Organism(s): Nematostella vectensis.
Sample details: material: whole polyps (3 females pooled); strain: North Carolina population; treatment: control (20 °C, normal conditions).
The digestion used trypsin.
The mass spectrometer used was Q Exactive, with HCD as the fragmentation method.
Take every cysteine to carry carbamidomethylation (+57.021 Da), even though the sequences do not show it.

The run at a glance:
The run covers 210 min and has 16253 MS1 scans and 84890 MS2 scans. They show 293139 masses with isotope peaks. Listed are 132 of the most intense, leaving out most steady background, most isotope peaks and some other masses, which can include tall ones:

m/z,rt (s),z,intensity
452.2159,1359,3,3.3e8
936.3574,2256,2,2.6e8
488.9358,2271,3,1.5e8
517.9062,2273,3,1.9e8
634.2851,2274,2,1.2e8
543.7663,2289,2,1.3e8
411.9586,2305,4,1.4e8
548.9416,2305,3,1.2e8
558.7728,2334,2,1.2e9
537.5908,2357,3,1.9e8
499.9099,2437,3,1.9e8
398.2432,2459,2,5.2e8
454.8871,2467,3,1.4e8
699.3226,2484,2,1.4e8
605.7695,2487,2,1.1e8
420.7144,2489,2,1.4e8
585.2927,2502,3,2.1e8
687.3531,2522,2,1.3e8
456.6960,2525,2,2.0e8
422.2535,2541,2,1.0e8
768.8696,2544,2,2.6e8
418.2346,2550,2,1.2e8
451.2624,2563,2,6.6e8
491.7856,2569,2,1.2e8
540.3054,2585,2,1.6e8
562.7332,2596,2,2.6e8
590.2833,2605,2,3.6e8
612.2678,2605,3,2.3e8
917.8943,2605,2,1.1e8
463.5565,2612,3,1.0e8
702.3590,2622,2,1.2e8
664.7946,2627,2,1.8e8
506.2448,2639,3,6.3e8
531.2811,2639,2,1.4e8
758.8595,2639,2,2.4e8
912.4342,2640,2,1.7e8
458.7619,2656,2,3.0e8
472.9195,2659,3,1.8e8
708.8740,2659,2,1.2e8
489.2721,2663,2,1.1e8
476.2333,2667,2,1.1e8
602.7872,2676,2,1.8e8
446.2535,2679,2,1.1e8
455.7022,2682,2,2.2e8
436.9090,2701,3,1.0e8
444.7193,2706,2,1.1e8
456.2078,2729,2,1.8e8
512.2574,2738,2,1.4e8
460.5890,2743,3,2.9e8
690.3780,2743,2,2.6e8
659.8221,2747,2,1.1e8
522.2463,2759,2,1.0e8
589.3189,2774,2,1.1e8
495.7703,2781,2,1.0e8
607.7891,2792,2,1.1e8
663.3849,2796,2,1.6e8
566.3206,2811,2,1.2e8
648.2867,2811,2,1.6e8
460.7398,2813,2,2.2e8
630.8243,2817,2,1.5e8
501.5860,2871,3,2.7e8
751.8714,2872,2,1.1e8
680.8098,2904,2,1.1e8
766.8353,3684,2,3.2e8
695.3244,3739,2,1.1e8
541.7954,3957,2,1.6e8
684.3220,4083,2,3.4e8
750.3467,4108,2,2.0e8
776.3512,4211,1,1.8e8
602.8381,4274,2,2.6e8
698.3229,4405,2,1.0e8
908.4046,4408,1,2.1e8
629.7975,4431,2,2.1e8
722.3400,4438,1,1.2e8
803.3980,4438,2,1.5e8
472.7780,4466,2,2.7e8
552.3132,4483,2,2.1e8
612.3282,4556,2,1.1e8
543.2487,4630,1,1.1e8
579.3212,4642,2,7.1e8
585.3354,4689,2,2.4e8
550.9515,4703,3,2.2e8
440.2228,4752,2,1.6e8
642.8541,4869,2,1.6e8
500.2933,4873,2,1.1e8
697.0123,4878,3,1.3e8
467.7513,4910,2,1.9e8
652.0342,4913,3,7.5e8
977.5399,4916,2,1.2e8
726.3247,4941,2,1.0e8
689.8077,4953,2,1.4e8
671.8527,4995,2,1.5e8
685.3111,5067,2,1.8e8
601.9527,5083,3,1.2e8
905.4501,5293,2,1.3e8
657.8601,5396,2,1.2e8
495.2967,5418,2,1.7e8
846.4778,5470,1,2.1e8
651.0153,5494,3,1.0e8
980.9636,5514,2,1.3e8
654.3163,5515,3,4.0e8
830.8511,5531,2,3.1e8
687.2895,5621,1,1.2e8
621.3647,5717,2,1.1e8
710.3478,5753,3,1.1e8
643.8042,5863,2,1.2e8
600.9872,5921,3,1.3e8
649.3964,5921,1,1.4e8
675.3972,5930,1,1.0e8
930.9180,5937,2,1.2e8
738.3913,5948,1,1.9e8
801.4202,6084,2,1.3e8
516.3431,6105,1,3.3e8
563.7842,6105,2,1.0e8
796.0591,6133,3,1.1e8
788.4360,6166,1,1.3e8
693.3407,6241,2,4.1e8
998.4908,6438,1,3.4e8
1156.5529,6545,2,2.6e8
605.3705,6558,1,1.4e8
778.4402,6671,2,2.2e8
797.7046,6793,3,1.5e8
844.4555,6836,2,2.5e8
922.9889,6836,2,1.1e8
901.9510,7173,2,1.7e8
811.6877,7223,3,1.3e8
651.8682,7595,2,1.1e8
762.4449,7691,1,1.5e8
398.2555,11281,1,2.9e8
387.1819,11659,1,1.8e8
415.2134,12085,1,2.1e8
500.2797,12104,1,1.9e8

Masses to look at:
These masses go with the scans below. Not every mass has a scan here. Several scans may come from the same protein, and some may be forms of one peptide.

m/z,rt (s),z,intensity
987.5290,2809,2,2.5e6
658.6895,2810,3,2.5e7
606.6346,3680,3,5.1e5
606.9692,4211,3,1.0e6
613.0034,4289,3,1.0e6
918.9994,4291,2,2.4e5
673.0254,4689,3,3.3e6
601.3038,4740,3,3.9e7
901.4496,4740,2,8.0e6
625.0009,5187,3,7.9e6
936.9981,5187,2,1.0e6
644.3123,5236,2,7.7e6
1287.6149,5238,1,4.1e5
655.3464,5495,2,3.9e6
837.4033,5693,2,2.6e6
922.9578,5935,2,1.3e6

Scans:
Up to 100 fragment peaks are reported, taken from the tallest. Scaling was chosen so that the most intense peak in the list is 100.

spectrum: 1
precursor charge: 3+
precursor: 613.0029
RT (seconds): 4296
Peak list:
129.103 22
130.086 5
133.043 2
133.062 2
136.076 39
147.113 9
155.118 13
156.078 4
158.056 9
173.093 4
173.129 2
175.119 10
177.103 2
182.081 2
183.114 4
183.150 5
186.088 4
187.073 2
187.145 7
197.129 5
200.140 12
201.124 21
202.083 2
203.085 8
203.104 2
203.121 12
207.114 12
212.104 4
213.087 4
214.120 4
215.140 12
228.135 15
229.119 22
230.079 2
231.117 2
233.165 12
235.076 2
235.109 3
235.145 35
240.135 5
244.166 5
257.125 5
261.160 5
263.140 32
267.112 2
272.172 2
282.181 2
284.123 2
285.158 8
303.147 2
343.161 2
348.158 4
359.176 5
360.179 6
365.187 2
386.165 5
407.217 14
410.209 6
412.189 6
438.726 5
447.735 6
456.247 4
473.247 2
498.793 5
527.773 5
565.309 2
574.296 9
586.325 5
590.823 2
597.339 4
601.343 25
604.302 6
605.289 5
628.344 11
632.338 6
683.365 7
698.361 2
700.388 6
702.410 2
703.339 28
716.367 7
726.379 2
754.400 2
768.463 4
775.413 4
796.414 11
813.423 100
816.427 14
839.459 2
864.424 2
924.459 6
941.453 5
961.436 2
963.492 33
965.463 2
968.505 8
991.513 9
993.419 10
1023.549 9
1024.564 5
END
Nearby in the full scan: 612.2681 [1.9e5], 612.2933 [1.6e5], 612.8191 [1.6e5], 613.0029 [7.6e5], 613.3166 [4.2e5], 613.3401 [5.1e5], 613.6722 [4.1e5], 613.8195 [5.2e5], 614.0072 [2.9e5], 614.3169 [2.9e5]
Rank 1: VETLEKNPLPDAQNIR, probability 99%
Fragment annotation:
175.119 → y1
201.124 → a2
229.119 → b2
284.123 → int. PDA
407.217 → y7²⁺
447.735 → b8-NH3²⁺
456.247 → b8²⁺
601.343 → y5
683.365 → b6-NH3
698.361 → y6-H2O
700.388 → b6
716.367 → y6
796.414 → b7-H2O
813.423 → y7
1023.549 → y9
1024.564 → b9

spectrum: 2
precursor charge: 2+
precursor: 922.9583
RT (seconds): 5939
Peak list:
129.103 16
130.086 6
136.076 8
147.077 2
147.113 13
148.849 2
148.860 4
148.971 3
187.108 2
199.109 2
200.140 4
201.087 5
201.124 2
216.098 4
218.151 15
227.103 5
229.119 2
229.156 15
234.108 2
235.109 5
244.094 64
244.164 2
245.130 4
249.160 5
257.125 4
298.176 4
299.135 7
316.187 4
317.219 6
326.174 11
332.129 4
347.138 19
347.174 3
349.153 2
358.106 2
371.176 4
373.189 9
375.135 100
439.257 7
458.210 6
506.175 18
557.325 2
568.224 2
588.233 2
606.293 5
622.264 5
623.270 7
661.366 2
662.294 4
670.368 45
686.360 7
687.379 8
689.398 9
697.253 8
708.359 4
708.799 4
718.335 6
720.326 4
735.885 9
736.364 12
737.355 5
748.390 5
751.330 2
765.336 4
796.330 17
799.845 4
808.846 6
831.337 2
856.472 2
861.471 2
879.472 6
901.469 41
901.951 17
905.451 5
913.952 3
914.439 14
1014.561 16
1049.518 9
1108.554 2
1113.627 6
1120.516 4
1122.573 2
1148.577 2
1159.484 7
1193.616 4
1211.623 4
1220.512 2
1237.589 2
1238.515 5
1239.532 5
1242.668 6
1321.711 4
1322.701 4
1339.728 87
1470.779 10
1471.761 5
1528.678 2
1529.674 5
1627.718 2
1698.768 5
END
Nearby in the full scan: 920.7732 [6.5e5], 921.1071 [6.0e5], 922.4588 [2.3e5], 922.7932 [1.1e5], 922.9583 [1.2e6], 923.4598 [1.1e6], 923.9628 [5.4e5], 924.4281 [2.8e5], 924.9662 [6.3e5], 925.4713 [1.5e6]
Rank 1: [+43.0058]-AEMMPEVLPDRSEVAK, probability 85%
Fragment annotation:
129.103 → y1-H2O
130.086 → y1-NH3
147.113 → y1
199.109 → int. PE-CO
200.140 → y2-H2O
201.124 → y2-NH3
216.098 → a2
218.151 → y2
227.103 → int. PE
229.119 → int. EV
244.094 → b2
317.219 → y3
326.174 → int. PEV
347.138 → a3
375.135 → b3
439.257 → int. PEVL
506.175 → b4
557.325 → y10²⁺
661.366 → y12-H2O²⁺
670.368 → y12²⁺
689.398 → y6
735.885 → y13²⁺
831.337 → b7
901.469 → y8
913.952 → precursor-H2O²⁺
914.439 → precursor-NH3²⁺
1014.561 → y9
1113.627 → y10
1242.668 → y11
1321.711 → y12-H2O
1322.701 → y12-NH3
1339.728 → y12
1470.779 → y13
1528.678 → b13
1698.768 → b15

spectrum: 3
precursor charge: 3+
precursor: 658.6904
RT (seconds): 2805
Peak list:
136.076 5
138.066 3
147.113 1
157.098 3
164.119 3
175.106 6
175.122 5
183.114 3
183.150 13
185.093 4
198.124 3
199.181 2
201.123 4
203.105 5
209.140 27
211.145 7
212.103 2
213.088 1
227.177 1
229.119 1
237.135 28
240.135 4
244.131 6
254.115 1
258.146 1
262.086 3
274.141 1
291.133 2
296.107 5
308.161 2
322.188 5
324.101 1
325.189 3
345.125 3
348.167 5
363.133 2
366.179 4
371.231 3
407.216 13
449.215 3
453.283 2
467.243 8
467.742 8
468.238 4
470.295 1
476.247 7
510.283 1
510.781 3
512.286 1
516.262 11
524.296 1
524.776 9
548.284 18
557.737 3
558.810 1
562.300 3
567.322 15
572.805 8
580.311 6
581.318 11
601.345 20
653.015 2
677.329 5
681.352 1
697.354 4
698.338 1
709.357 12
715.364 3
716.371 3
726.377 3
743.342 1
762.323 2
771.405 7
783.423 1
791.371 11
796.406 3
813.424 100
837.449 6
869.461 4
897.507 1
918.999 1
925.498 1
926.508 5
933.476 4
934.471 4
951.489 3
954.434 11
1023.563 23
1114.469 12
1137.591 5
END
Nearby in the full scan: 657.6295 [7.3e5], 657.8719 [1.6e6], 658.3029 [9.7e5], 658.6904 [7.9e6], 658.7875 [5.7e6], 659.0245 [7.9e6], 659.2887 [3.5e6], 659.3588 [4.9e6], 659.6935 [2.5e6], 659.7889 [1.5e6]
Relative to scan 1, the neutral mass is about 137.06 Da heavier. Recurring here: scan 1's y1, y5, y6, y7, y7²⁺ and y9. Moved by the same mass, divided by the ion's charge: that scan's b2 to 366.179 (b3 here), b6 to 837.449 (b7 here), b8²⁺ to 524.776 (b9²⁺ here).
Rank 1: HVETLEKNPLPDAQNIR, probability 99%
Fragment annotation:
175.122 → y1
183.150 → int. PL-CO
185.093 → int. PD-CO
201.123 → int. VE-CO
209.140 → a2
211.145 → int. PL
212.103 → int. NP
213.088 → int. PD
229.119 → int. VE
237.135 → b2
240.135 → int. EK-H2O
258.146 → int. EK
325.189 → int. NPL
348.167 → b3-H2O
366.179 → b3
371.231 → int. LEK
407.216 → y7²⁺
449.215 → b4-H2O
453.283 → int. KNPL
467.243 → b8-H2O²⁺
467.742 → b8-H2O²⁺ iso1
476.247 → b8²⁺
512.286 → y9²⁺
516.262 → b9-NH3²⁺
524.776 → b9²⁺
562.300 → b5-H2O
572.805 → b10-NH3²⁺
580.311 → b5
581.318 → b10²⁺
601.345 → y5
653.015 → precursor-NH3³⁺
709.357 → b6
716.371 → y6
813.424 → y7
837.449 → b7
869.461 → y15²⁺
918.999 → y16²⁺
926.508 → y8
933.476 → b8-H2O
934.471 → b8-NH3
951.489 → b8
1023.563 → y9

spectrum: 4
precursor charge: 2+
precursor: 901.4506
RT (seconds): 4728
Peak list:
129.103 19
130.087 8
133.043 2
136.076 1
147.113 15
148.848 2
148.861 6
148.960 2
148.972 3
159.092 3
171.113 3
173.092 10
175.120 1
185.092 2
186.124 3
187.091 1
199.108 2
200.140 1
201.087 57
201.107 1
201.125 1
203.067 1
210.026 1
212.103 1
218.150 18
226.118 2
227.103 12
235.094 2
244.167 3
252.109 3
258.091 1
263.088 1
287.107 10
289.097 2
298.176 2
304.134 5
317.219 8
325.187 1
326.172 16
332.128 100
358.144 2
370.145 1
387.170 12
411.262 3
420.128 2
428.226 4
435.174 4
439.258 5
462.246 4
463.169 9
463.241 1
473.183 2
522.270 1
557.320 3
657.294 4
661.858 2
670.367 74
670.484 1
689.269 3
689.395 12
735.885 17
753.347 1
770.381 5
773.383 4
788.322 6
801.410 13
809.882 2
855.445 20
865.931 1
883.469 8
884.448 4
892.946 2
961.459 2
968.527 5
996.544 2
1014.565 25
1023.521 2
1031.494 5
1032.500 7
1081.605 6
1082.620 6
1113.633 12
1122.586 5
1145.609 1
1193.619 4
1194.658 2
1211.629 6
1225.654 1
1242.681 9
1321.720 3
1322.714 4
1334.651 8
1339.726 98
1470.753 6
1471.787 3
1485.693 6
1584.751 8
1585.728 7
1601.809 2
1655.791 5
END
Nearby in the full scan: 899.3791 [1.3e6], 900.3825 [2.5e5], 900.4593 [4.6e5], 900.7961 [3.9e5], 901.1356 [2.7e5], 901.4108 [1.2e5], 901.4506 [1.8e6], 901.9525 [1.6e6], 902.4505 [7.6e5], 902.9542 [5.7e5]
Relative to scan 2, the neutral mass is about 43.02 Da lighter. Shared peaks include scan 2's y9, y10, y10²⁺, y11, y12, y12²⁺, y13 and y13²⁺. Moved by the same mass: that scan's b3 to 332.128, b4 to 463.169, b7 to 788.322, b13 to 1485.693.
Rank 1: AEMMPEVLPDRSEVAK, probability 99%
Fragment annotation:
129.103 → y1-H2O
130.087 → y1-NH3
147.113 → y1
171.113 → int. VA
173.092 → a2
199.108 → int. PE-CO
200.140 → y2-H2O
201.087 → b2
201.125 → y2-NH3
218.150 → y2
227.103 → int. PE
235.094 → int. MM-CO
263.088 → int. MM
304.134 → a3
317.219 → y3
326.172 → int. PEV
332.128 → b3
358.144 → int. MPE
435.174 → a4
439.258 → int. PEVL
463.169 → b4
557.320 → y10²⁺
661.858 → y12-NH3²⁺
670.367 → y12²⁺
689.269 → b6
689.395 → y6
735.885 → y13²⁺
788.322 → b7
801.410 → y14²⁺
865.931 → y15²⁺
883.469 → y8-H2O
884.448 → y8-NH3
892.946 → precursor-NH3²⁺
996.544 → y9-H2O
1014.565 → y9
1113.633 → y10
1225.654 → y11-NH3
1242.681 → y11
1321.720 → y12-H2O
1322.714 → y12-NH3
1339.726 → y12
1470.753 → y13
1485.693 → b13
1584.751 → b14
1601.809 → y14
1655.791 → b15

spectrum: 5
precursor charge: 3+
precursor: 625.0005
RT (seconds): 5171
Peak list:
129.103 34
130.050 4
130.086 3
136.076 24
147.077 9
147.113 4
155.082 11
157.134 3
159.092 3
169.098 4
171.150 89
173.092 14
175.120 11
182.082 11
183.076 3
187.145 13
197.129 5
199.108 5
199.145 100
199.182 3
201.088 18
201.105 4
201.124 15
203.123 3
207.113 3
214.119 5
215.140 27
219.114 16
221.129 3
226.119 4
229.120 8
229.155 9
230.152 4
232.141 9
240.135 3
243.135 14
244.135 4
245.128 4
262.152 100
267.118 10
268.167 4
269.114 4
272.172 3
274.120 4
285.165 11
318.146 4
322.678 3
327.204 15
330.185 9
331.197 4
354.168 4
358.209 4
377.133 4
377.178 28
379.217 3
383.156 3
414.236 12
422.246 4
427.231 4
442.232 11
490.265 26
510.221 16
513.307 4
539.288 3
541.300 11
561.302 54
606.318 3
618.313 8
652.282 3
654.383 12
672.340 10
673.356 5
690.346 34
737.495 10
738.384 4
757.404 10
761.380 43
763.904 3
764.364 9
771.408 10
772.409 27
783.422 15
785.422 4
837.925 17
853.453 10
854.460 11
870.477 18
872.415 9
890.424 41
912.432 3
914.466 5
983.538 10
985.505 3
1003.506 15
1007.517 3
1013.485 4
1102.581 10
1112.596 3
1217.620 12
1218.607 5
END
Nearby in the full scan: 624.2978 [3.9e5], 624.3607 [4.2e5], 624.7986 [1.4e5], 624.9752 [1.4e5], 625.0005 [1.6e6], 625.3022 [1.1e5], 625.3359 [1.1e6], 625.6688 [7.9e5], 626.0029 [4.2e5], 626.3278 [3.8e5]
Rank 1: VVMPTKDVIEAEAIDSR, probability 99%
Fragment annotation:
171.150 → a2
173.092 → int. EA-CO
175.120 → y1
183.076 → int. EA-H2O
199.108 → int. PT
199.145 → b2
201.088 → int. EA
201.124 → int. ID-CO
215.140 → int. IE-CO
229.120 → int. ID
230.152 → int. TK
243.135 → int. IE
245.128 → y2-NH3
262.152 → y2
327.204 → int. PTK
330.185 → b3
377.178 → y3
442.232 → int. PTKD
490.265 → y4
541.300 → int. PTKDV
561.302 → y5
654.383 → int. PTKDVI
672.340 → y6-H2O
673.356 → y12²⁺
690.346 → y6
761.380 → y7
771.408 → b7
772.409 → y14²⁺
837.925 → y15²⁺
853.453 → b8-NH3
854.460 → b8-NH3 iso1
870.477 → b8
872.415 → y8-H2O
890.424 → y8
985.505 → y9-H2O
1003.506 → y9
1102.581 → y10
1112.596 → b10
1217.620 → y11

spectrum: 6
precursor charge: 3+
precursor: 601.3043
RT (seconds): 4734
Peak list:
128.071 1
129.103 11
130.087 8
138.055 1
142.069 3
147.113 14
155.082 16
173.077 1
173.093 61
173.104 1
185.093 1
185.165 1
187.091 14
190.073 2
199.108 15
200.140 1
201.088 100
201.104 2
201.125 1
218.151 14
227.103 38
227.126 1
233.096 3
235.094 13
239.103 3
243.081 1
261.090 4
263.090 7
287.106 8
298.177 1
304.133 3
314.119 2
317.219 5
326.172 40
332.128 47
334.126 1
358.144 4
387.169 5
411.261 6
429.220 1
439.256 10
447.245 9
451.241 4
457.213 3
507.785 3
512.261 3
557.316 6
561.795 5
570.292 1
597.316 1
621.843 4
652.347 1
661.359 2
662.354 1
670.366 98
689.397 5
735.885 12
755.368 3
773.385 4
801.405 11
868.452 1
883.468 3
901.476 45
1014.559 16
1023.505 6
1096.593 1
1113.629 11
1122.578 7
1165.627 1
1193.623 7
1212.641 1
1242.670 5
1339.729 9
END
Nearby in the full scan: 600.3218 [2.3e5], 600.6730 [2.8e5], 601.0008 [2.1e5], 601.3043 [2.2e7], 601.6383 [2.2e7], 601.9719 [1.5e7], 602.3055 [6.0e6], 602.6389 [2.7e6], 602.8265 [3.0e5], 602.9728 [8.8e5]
The same neutral mass as scan 4, at another charge and at about the same time. Shared peaks include scan 4's y9, y10, y10²⁺, y11, y12, y12²⁺, y13²⁺ and y14²⁺.
Rank 1: AEMMPEVLPDRSEVAK, probability 99%
Fragment annotation:
129.103 → y1-H2O
130.087 → y1-NH3
147.113 → y1
173.093 → a2
199.108 → int. PE-CO
200.140 → y2-H2O
201.088 → b2
201.125 → y2-NH3
218.151 → y2
227.103 → int. PE
233.096 → int. EM-CO
235.094 → int. MM-CO
243.081 → int. EM-H2O
261.090 → int. EM
263.090 → int. MM
304.133 → a3
314.119 → b3-H2O
317.219 → y3
326.172 → int. PEV
332.128 → b3
358.144 → int. MPE
439.256 → int. PEVL
451.241 → y8²⁺
457.213 → int. MPEV
507.785 → y9²⁺
557.316 → y10²⁺
621.843 → y11²⁺
661.359 → y12-H2O²⁺
670.366 → y12²⁺
689.397 → y6
735.885 → y13²⁺
801.405 → y14²⁺
883.468 → y8-H2O
901.476 → y8
1014.559 → y9
1096.593 → y10-NH3
1113.629 → y10
1242.670 → y11
1339.729 → y12

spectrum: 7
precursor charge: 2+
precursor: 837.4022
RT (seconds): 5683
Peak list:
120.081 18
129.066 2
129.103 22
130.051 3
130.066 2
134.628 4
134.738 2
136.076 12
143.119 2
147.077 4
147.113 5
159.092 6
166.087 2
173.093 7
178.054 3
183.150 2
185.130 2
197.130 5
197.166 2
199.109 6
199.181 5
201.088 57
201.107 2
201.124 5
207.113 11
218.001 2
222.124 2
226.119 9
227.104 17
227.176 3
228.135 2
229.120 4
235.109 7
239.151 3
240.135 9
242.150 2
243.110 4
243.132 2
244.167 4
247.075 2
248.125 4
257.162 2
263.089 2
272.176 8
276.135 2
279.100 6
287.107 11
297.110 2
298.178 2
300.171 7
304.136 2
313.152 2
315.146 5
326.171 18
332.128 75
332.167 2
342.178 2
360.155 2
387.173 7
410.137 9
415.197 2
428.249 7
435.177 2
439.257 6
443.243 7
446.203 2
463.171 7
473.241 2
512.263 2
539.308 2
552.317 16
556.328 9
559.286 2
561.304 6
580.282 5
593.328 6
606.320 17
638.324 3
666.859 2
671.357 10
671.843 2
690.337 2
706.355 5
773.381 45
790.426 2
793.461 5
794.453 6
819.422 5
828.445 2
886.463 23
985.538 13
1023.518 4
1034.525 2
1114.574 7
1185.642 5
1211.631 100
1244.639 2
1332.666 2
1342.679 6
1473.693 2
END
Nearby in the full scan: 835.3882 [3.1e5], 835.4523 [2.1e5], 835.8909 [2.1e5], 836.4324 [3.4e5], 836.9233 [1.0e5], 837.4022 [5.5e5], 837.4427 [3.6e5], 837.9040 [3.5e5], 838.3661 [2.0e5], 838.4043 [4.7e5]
Compared with scan 4, this peptide measures about 128.10 Da lighter. Shared peaks include that scan's b2, b3 and b4. Moved by the same mass: that scan's y6 to 561.304 (y5 here), y9 to 886.463 (y8 here), y10 to 985.538 (y9 here), y11 to 1114.574 (y10 here), y12 to 1211.631 (y11 here).
Rank 1: AEMMPEVLPDRSEVA, probability 99%
Fragment annotation:
173.093 → a2
199.109 → int. PE-CO
201.088 → b2
201.124 → int. EV-CO
227.104 → int. PE
229.120 → int. EV
263.089 → int. MM
304.136 → a3
326.171 → int. PEV
332.128 → b3
435.177 → a4
439.257 → int. PEVL
463.171 → b4
561.304 → y5
606.320 → y11²⁺
671.843 → y12²⁺
773.381 → y7
886.463 → y8
985.538 → y9
1114.574 → y10
1211.631 → y11
1342.679 → y12
1473.693 → y13

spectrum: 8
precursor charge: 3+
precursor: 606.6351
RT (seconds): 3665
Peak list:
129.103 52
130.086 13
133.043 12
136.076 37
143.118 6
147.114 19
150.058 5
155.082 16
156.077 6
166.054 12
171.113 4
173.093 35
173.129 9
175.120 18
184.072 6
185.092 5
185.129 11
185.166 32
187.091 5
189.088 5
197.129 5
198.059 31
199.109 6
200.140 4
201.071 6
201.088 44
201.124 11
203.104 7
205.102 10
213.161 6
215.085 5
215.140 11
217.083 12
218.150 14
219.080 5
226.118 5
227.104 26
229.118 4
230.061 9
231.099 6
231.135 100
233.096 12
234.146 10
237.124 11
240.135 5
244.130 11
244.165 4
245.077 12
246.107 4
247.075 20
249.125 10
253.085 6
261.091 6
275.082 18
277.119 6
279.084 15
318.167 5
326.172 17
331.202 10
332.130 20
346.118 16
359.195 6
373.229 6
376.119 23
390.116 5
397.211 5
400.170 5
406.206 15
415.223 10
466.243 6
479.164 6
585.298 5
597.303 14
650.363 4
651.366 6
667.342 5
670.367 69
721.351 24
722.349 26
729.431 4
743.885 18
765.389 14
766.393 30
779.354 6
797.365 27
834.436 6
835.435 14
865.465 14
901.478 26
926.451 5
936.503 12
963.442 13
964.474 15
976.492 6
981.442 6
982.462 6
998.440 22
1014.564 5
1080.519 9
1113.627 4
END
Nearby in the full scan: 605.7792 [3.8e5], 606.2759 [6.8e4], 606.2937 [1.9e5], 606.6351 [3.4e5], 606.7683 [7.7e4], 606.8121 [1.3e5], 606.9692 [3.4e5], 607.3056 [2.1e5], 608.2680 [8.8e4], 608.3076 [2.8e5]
Relative to scan 6, the neutral mass is about 15.99 Da heavier. Shared peaks include scan 6's b2, b3, y1, y2, y8, y9, y10 and y12²⁺. Moved by the same mass, divided by the ion's charge: scan 6's y13²⁺ to 743.885.
Rank 1: AEMM[+15.9949]PEVLPDRSEVAK, probability 99%
Fragment annotation:
129.103 → y1-H2O
130.086 → y1-NH3
147.114 → y1
173.093 → a2
200.140 → y2-H2O
201.088 → b2
201.124 → y2-NH3
218.150 → y2
326.172 → int. PEV
332.130 → b3
479.164 → b4
585.298 → precursor-CH4SO³⁺
670.367 → y12²⁺
743.885 → y13²⁺
901.478 → y8
1014.564 → y9
1113.627 → y10

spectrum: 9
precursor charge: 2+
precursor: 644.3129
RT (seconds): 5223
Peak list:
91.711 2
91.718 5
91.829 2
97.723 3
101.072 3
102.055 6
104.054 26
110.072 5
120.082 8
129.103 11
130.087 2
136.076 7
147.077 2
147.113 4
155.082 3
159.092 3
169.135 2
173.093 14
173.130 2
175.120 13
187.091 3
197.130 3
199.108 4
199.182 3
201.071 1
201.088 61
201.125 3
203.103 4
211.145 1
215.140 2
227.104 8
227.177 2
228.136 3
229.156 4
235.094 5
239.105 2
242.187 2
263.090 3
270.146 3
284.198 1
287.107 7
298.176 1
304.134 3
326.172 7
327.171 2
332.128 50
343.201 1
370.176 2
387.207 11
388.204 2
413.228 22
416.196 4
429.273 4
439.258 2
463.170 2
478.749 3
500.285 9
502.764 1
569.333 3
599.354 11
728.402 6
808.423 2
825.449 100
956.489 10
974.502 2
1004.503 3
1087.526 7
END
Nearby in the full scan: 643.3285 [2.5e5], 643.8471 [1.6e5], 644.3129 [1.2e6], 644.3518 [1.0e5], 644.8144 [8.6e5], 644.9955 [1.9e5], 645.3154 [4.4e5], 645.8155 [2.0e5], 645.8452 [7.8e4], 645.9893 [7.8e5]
Against scan 7, the neutral mass is about 386.18 Da lighter. Recurring here: scan 7's b2, b3 and b4. Moved by the same mass: that scan's y5 to 175.120 (y1 here), y8 to 500.285 (y4 here), y9 to 599.354 (y5 here), y10 to 728.402 (y6 here), y11 to 825.449 (y7 here).
Rank 1: AEMMPEVLPDR, probability 99%
Fragment annotation:
102.055 → E immonium
104.054 → M immonium
173.093 → a2
175.120 → y1
199.108 → int. PE-CO
201.088 → b2
211.145 → int. LP
227.104 → int. PE
235.094 → int. MM-CO
263.090 → int. MM
304.134 → a3
326.172 → int. PEV
332.128 → b3
370.176 → y3-NH3
413.228 → y7²⁺
439.258 → int. PEVL
463.170 → b4
478.749 → y8²⁺
500.285 → y4
599.354 → y5
728.402 → y6
808.423 → y7-NH3
825.449 → y7
956.489 → y8
1087.526 → y9

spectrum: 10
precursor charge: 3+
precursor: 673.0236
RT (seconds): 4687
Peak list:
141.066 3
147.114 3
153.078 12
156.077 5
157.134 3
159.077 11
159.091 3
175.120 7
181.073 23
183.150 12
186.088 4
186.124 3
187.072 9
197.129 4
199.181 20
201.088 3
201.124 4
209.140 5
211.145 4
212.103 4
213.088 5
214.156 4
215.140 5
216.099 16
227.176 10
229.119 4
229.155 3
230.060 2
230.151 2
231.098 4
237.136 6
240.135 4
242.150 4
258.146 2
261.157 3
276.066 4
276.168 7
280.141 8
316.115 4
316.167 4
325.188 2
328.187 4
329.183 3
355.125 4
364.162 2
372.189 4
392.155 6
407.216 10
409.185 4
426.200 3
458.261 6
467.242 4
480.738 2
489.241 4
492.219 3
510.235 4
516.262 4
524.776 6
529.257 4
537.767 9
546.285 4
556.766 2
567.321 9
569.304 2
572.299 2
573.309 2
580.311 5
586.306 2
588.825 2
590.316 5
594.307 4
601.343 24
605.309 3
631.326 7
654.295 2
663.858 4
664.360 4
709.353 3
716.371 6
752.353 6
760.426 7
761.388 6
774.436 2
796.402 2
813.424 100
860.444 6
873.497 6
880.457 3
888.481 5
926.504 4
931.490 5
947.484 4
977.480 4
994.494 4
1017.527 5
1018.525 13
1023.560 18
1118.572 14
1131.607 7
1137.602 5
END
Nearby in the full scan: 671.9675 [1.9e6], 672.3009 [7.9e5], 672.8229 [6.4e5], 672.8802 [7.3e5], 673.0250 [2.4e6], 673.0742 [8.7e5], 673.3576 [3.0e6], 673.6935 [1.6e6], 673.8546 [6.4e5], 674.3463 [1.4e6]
Against scan 3, the neutral mass is about 43.00 Da heavier. Recurring here: that scan's y1, y5, y6, y7, y7²⁺, y8 and y9. Moved by the same mass: that scan's b2 to 280.141, b3 to 409.185, b6 to 752.353, b7 to 880.457, b8 to 994.494.
Rank 1: [+43.0058]-HVETLEKNPLPDAQNIR, probability 90%
Fragment annotation:
153.078 → a1
159.077 → int. DA-CO
175.120 → y1
181.073 → b1
183.150 → int. PL-CO
187.072 → int. DA
197.129 → int. TL-H2O
201.124 → int. VE-CO
211.145 → int. PL
212.103 → int. NP
213.088 → int. PD
215.140 → int. TL
229.119 → int. VE
230.151 → int. EK-CO
231.098 → int. ET
240.135 → int. EK-H2O
258.146 → int. EK
280.141 → b2
325.188 → int. NPL
372.189 → int. EKN
407.216 → y7²⁺
409.185 → b3
489.241 → b8-NH3²⁺
492.219 → b4-H2O
510.235 → b4
537.767 → b9-NH3²⁺
546.285 → b9²⁺
569.304 → y10²⁺
594.307 → b10-NH3²⁺
601.343 → y5
605.309 → b5-H2O
716.371 → y6
752.353 → b6
796.402 → y7-NH3
813.424 → y7
880.457 → b7
926.504 → y8
977.480 → b8-NH3
994.494 → b8
1023.560 → y9
1137.602 → y10

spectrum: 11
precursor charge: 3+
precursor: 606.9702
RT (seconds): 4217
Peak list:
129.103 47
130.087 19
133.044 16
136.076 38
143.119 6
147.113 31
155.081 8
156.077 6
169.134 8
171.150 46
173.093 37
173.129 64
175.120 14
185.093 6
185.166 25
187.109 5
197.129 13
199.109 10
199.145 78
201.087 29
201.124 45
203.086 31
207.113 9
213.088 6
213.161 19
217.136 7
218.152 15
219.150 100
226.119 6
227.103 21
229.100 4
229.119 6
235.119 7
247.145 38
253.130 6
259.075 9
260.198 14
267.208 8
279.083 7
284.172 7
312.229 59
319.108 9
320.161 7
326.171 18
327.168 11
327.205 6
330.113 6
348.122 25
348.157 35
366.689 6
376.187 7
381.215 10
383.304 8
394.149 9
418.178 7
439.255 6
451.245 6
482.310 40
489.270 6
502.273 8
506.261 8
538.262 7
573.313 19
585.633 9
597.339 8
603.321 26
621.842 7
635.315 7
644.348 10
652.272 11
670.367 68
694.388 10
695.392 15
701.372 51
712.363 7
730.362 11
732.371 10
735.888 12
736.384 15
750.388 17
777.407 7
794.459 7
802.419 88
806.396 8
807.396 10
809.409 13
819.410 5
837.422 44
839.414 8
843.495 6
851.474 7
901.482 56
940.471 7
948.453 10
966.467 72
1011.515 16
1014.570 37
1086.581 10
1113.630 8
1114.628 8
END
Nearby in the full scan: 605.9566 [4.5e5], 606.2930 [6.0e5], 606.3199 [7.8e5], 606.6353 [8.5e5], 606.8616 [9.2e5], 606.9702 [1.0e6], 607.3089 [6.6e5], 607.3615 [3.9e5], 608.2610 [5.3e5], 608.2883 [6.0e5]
Rank 1: AEM[+15.9949]MPEVLPDRSEVAK via the M+1 peak, probability 99%
Fragment annotation:
129.103 → y1-H2O
130.087 → y1-NH3
147.113 → y1
173.093 → a2
201.087 → b2
201.124 → y2-NH3
218.152 → y2
326.171 → int. PEV
330.113 → b3-H2O
348.122 → b3
439.255 → int. PEVL
451.245 → y8²⁺
621.842 → y11²⁺
670.367 → y12²⁺
735.888 → y13²⁺
736.384 → y13²⁺ iso1
777.407 → y14-CH4SO²⁺
809.409 → y14²⁺
901.482 → y8
1014.570 → y9
1113.630 → y10
1114.628 → y10 iso1

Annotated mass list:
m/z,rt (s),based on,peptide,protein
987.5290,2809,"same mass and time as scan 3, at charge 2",HVETLEKNPLPDAQNIR,Thypedin (A7RHW3)
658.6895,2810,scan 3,HVETLEKNPLPDAQNIR,Thypedin (A7RHW3)
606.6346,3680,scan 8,AEMM[+15.9949]PEVLPDRSEVAK,Thypedin (A7RHW3)
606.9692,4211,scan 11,AEM[+15.9949]MPEVLPDRSEVAK via the M+1 peak,Thypedin (A7RHW3)
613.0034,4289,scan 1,VETLEKNPLPDAQNIR,Thypedin (A7RHW3)
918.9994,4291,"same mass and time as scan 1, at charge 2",VETLEKNPLPDAQNIR,Thypedin (A7RHW3)
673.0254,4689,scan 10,[+43.0058]-HVETLEKNPLPDAQNIR,Thypedin (A7RHW3)
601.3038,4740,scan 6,AEMMPEVLPDRSEVAK,Thypedin (A7RHW3)
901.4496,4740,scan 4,AEMMPEVLPDRSEVAK,Thypedin (A7RHW3)
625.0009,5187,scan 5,VVMPTKDVIEAEAIDSR,Thypedin (A7RHW3)
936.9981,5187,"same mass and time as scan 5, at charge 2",VVMPTKDVIEAEAIDSR,Thypedin (A7RHW3)
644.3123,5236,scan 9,AEMMPEVLPDR,Thypedin (A7RHW3)
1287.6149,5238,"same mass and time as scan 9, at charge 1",AEMMPEVLPDR,Thypedin (A7RHW3)
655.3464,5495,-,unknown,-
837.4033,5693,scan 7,AEMMPEVLPDRSEVA,Thypedin (A7RHW3)
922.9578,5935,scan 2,[+43.0058]-AEMMPEVLPDRSEVAK,Thypedin (A7RHW3)

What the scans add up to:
- Scans 1, 2, 3, 4, 5, 6, 7, 8, 9, 10 and 11: 6 peptides of Thypedin (NEMVEDRAFT_v1g238389, A7RHW3). These scans cover residues 99-131 and 146-162 of its 348 residues.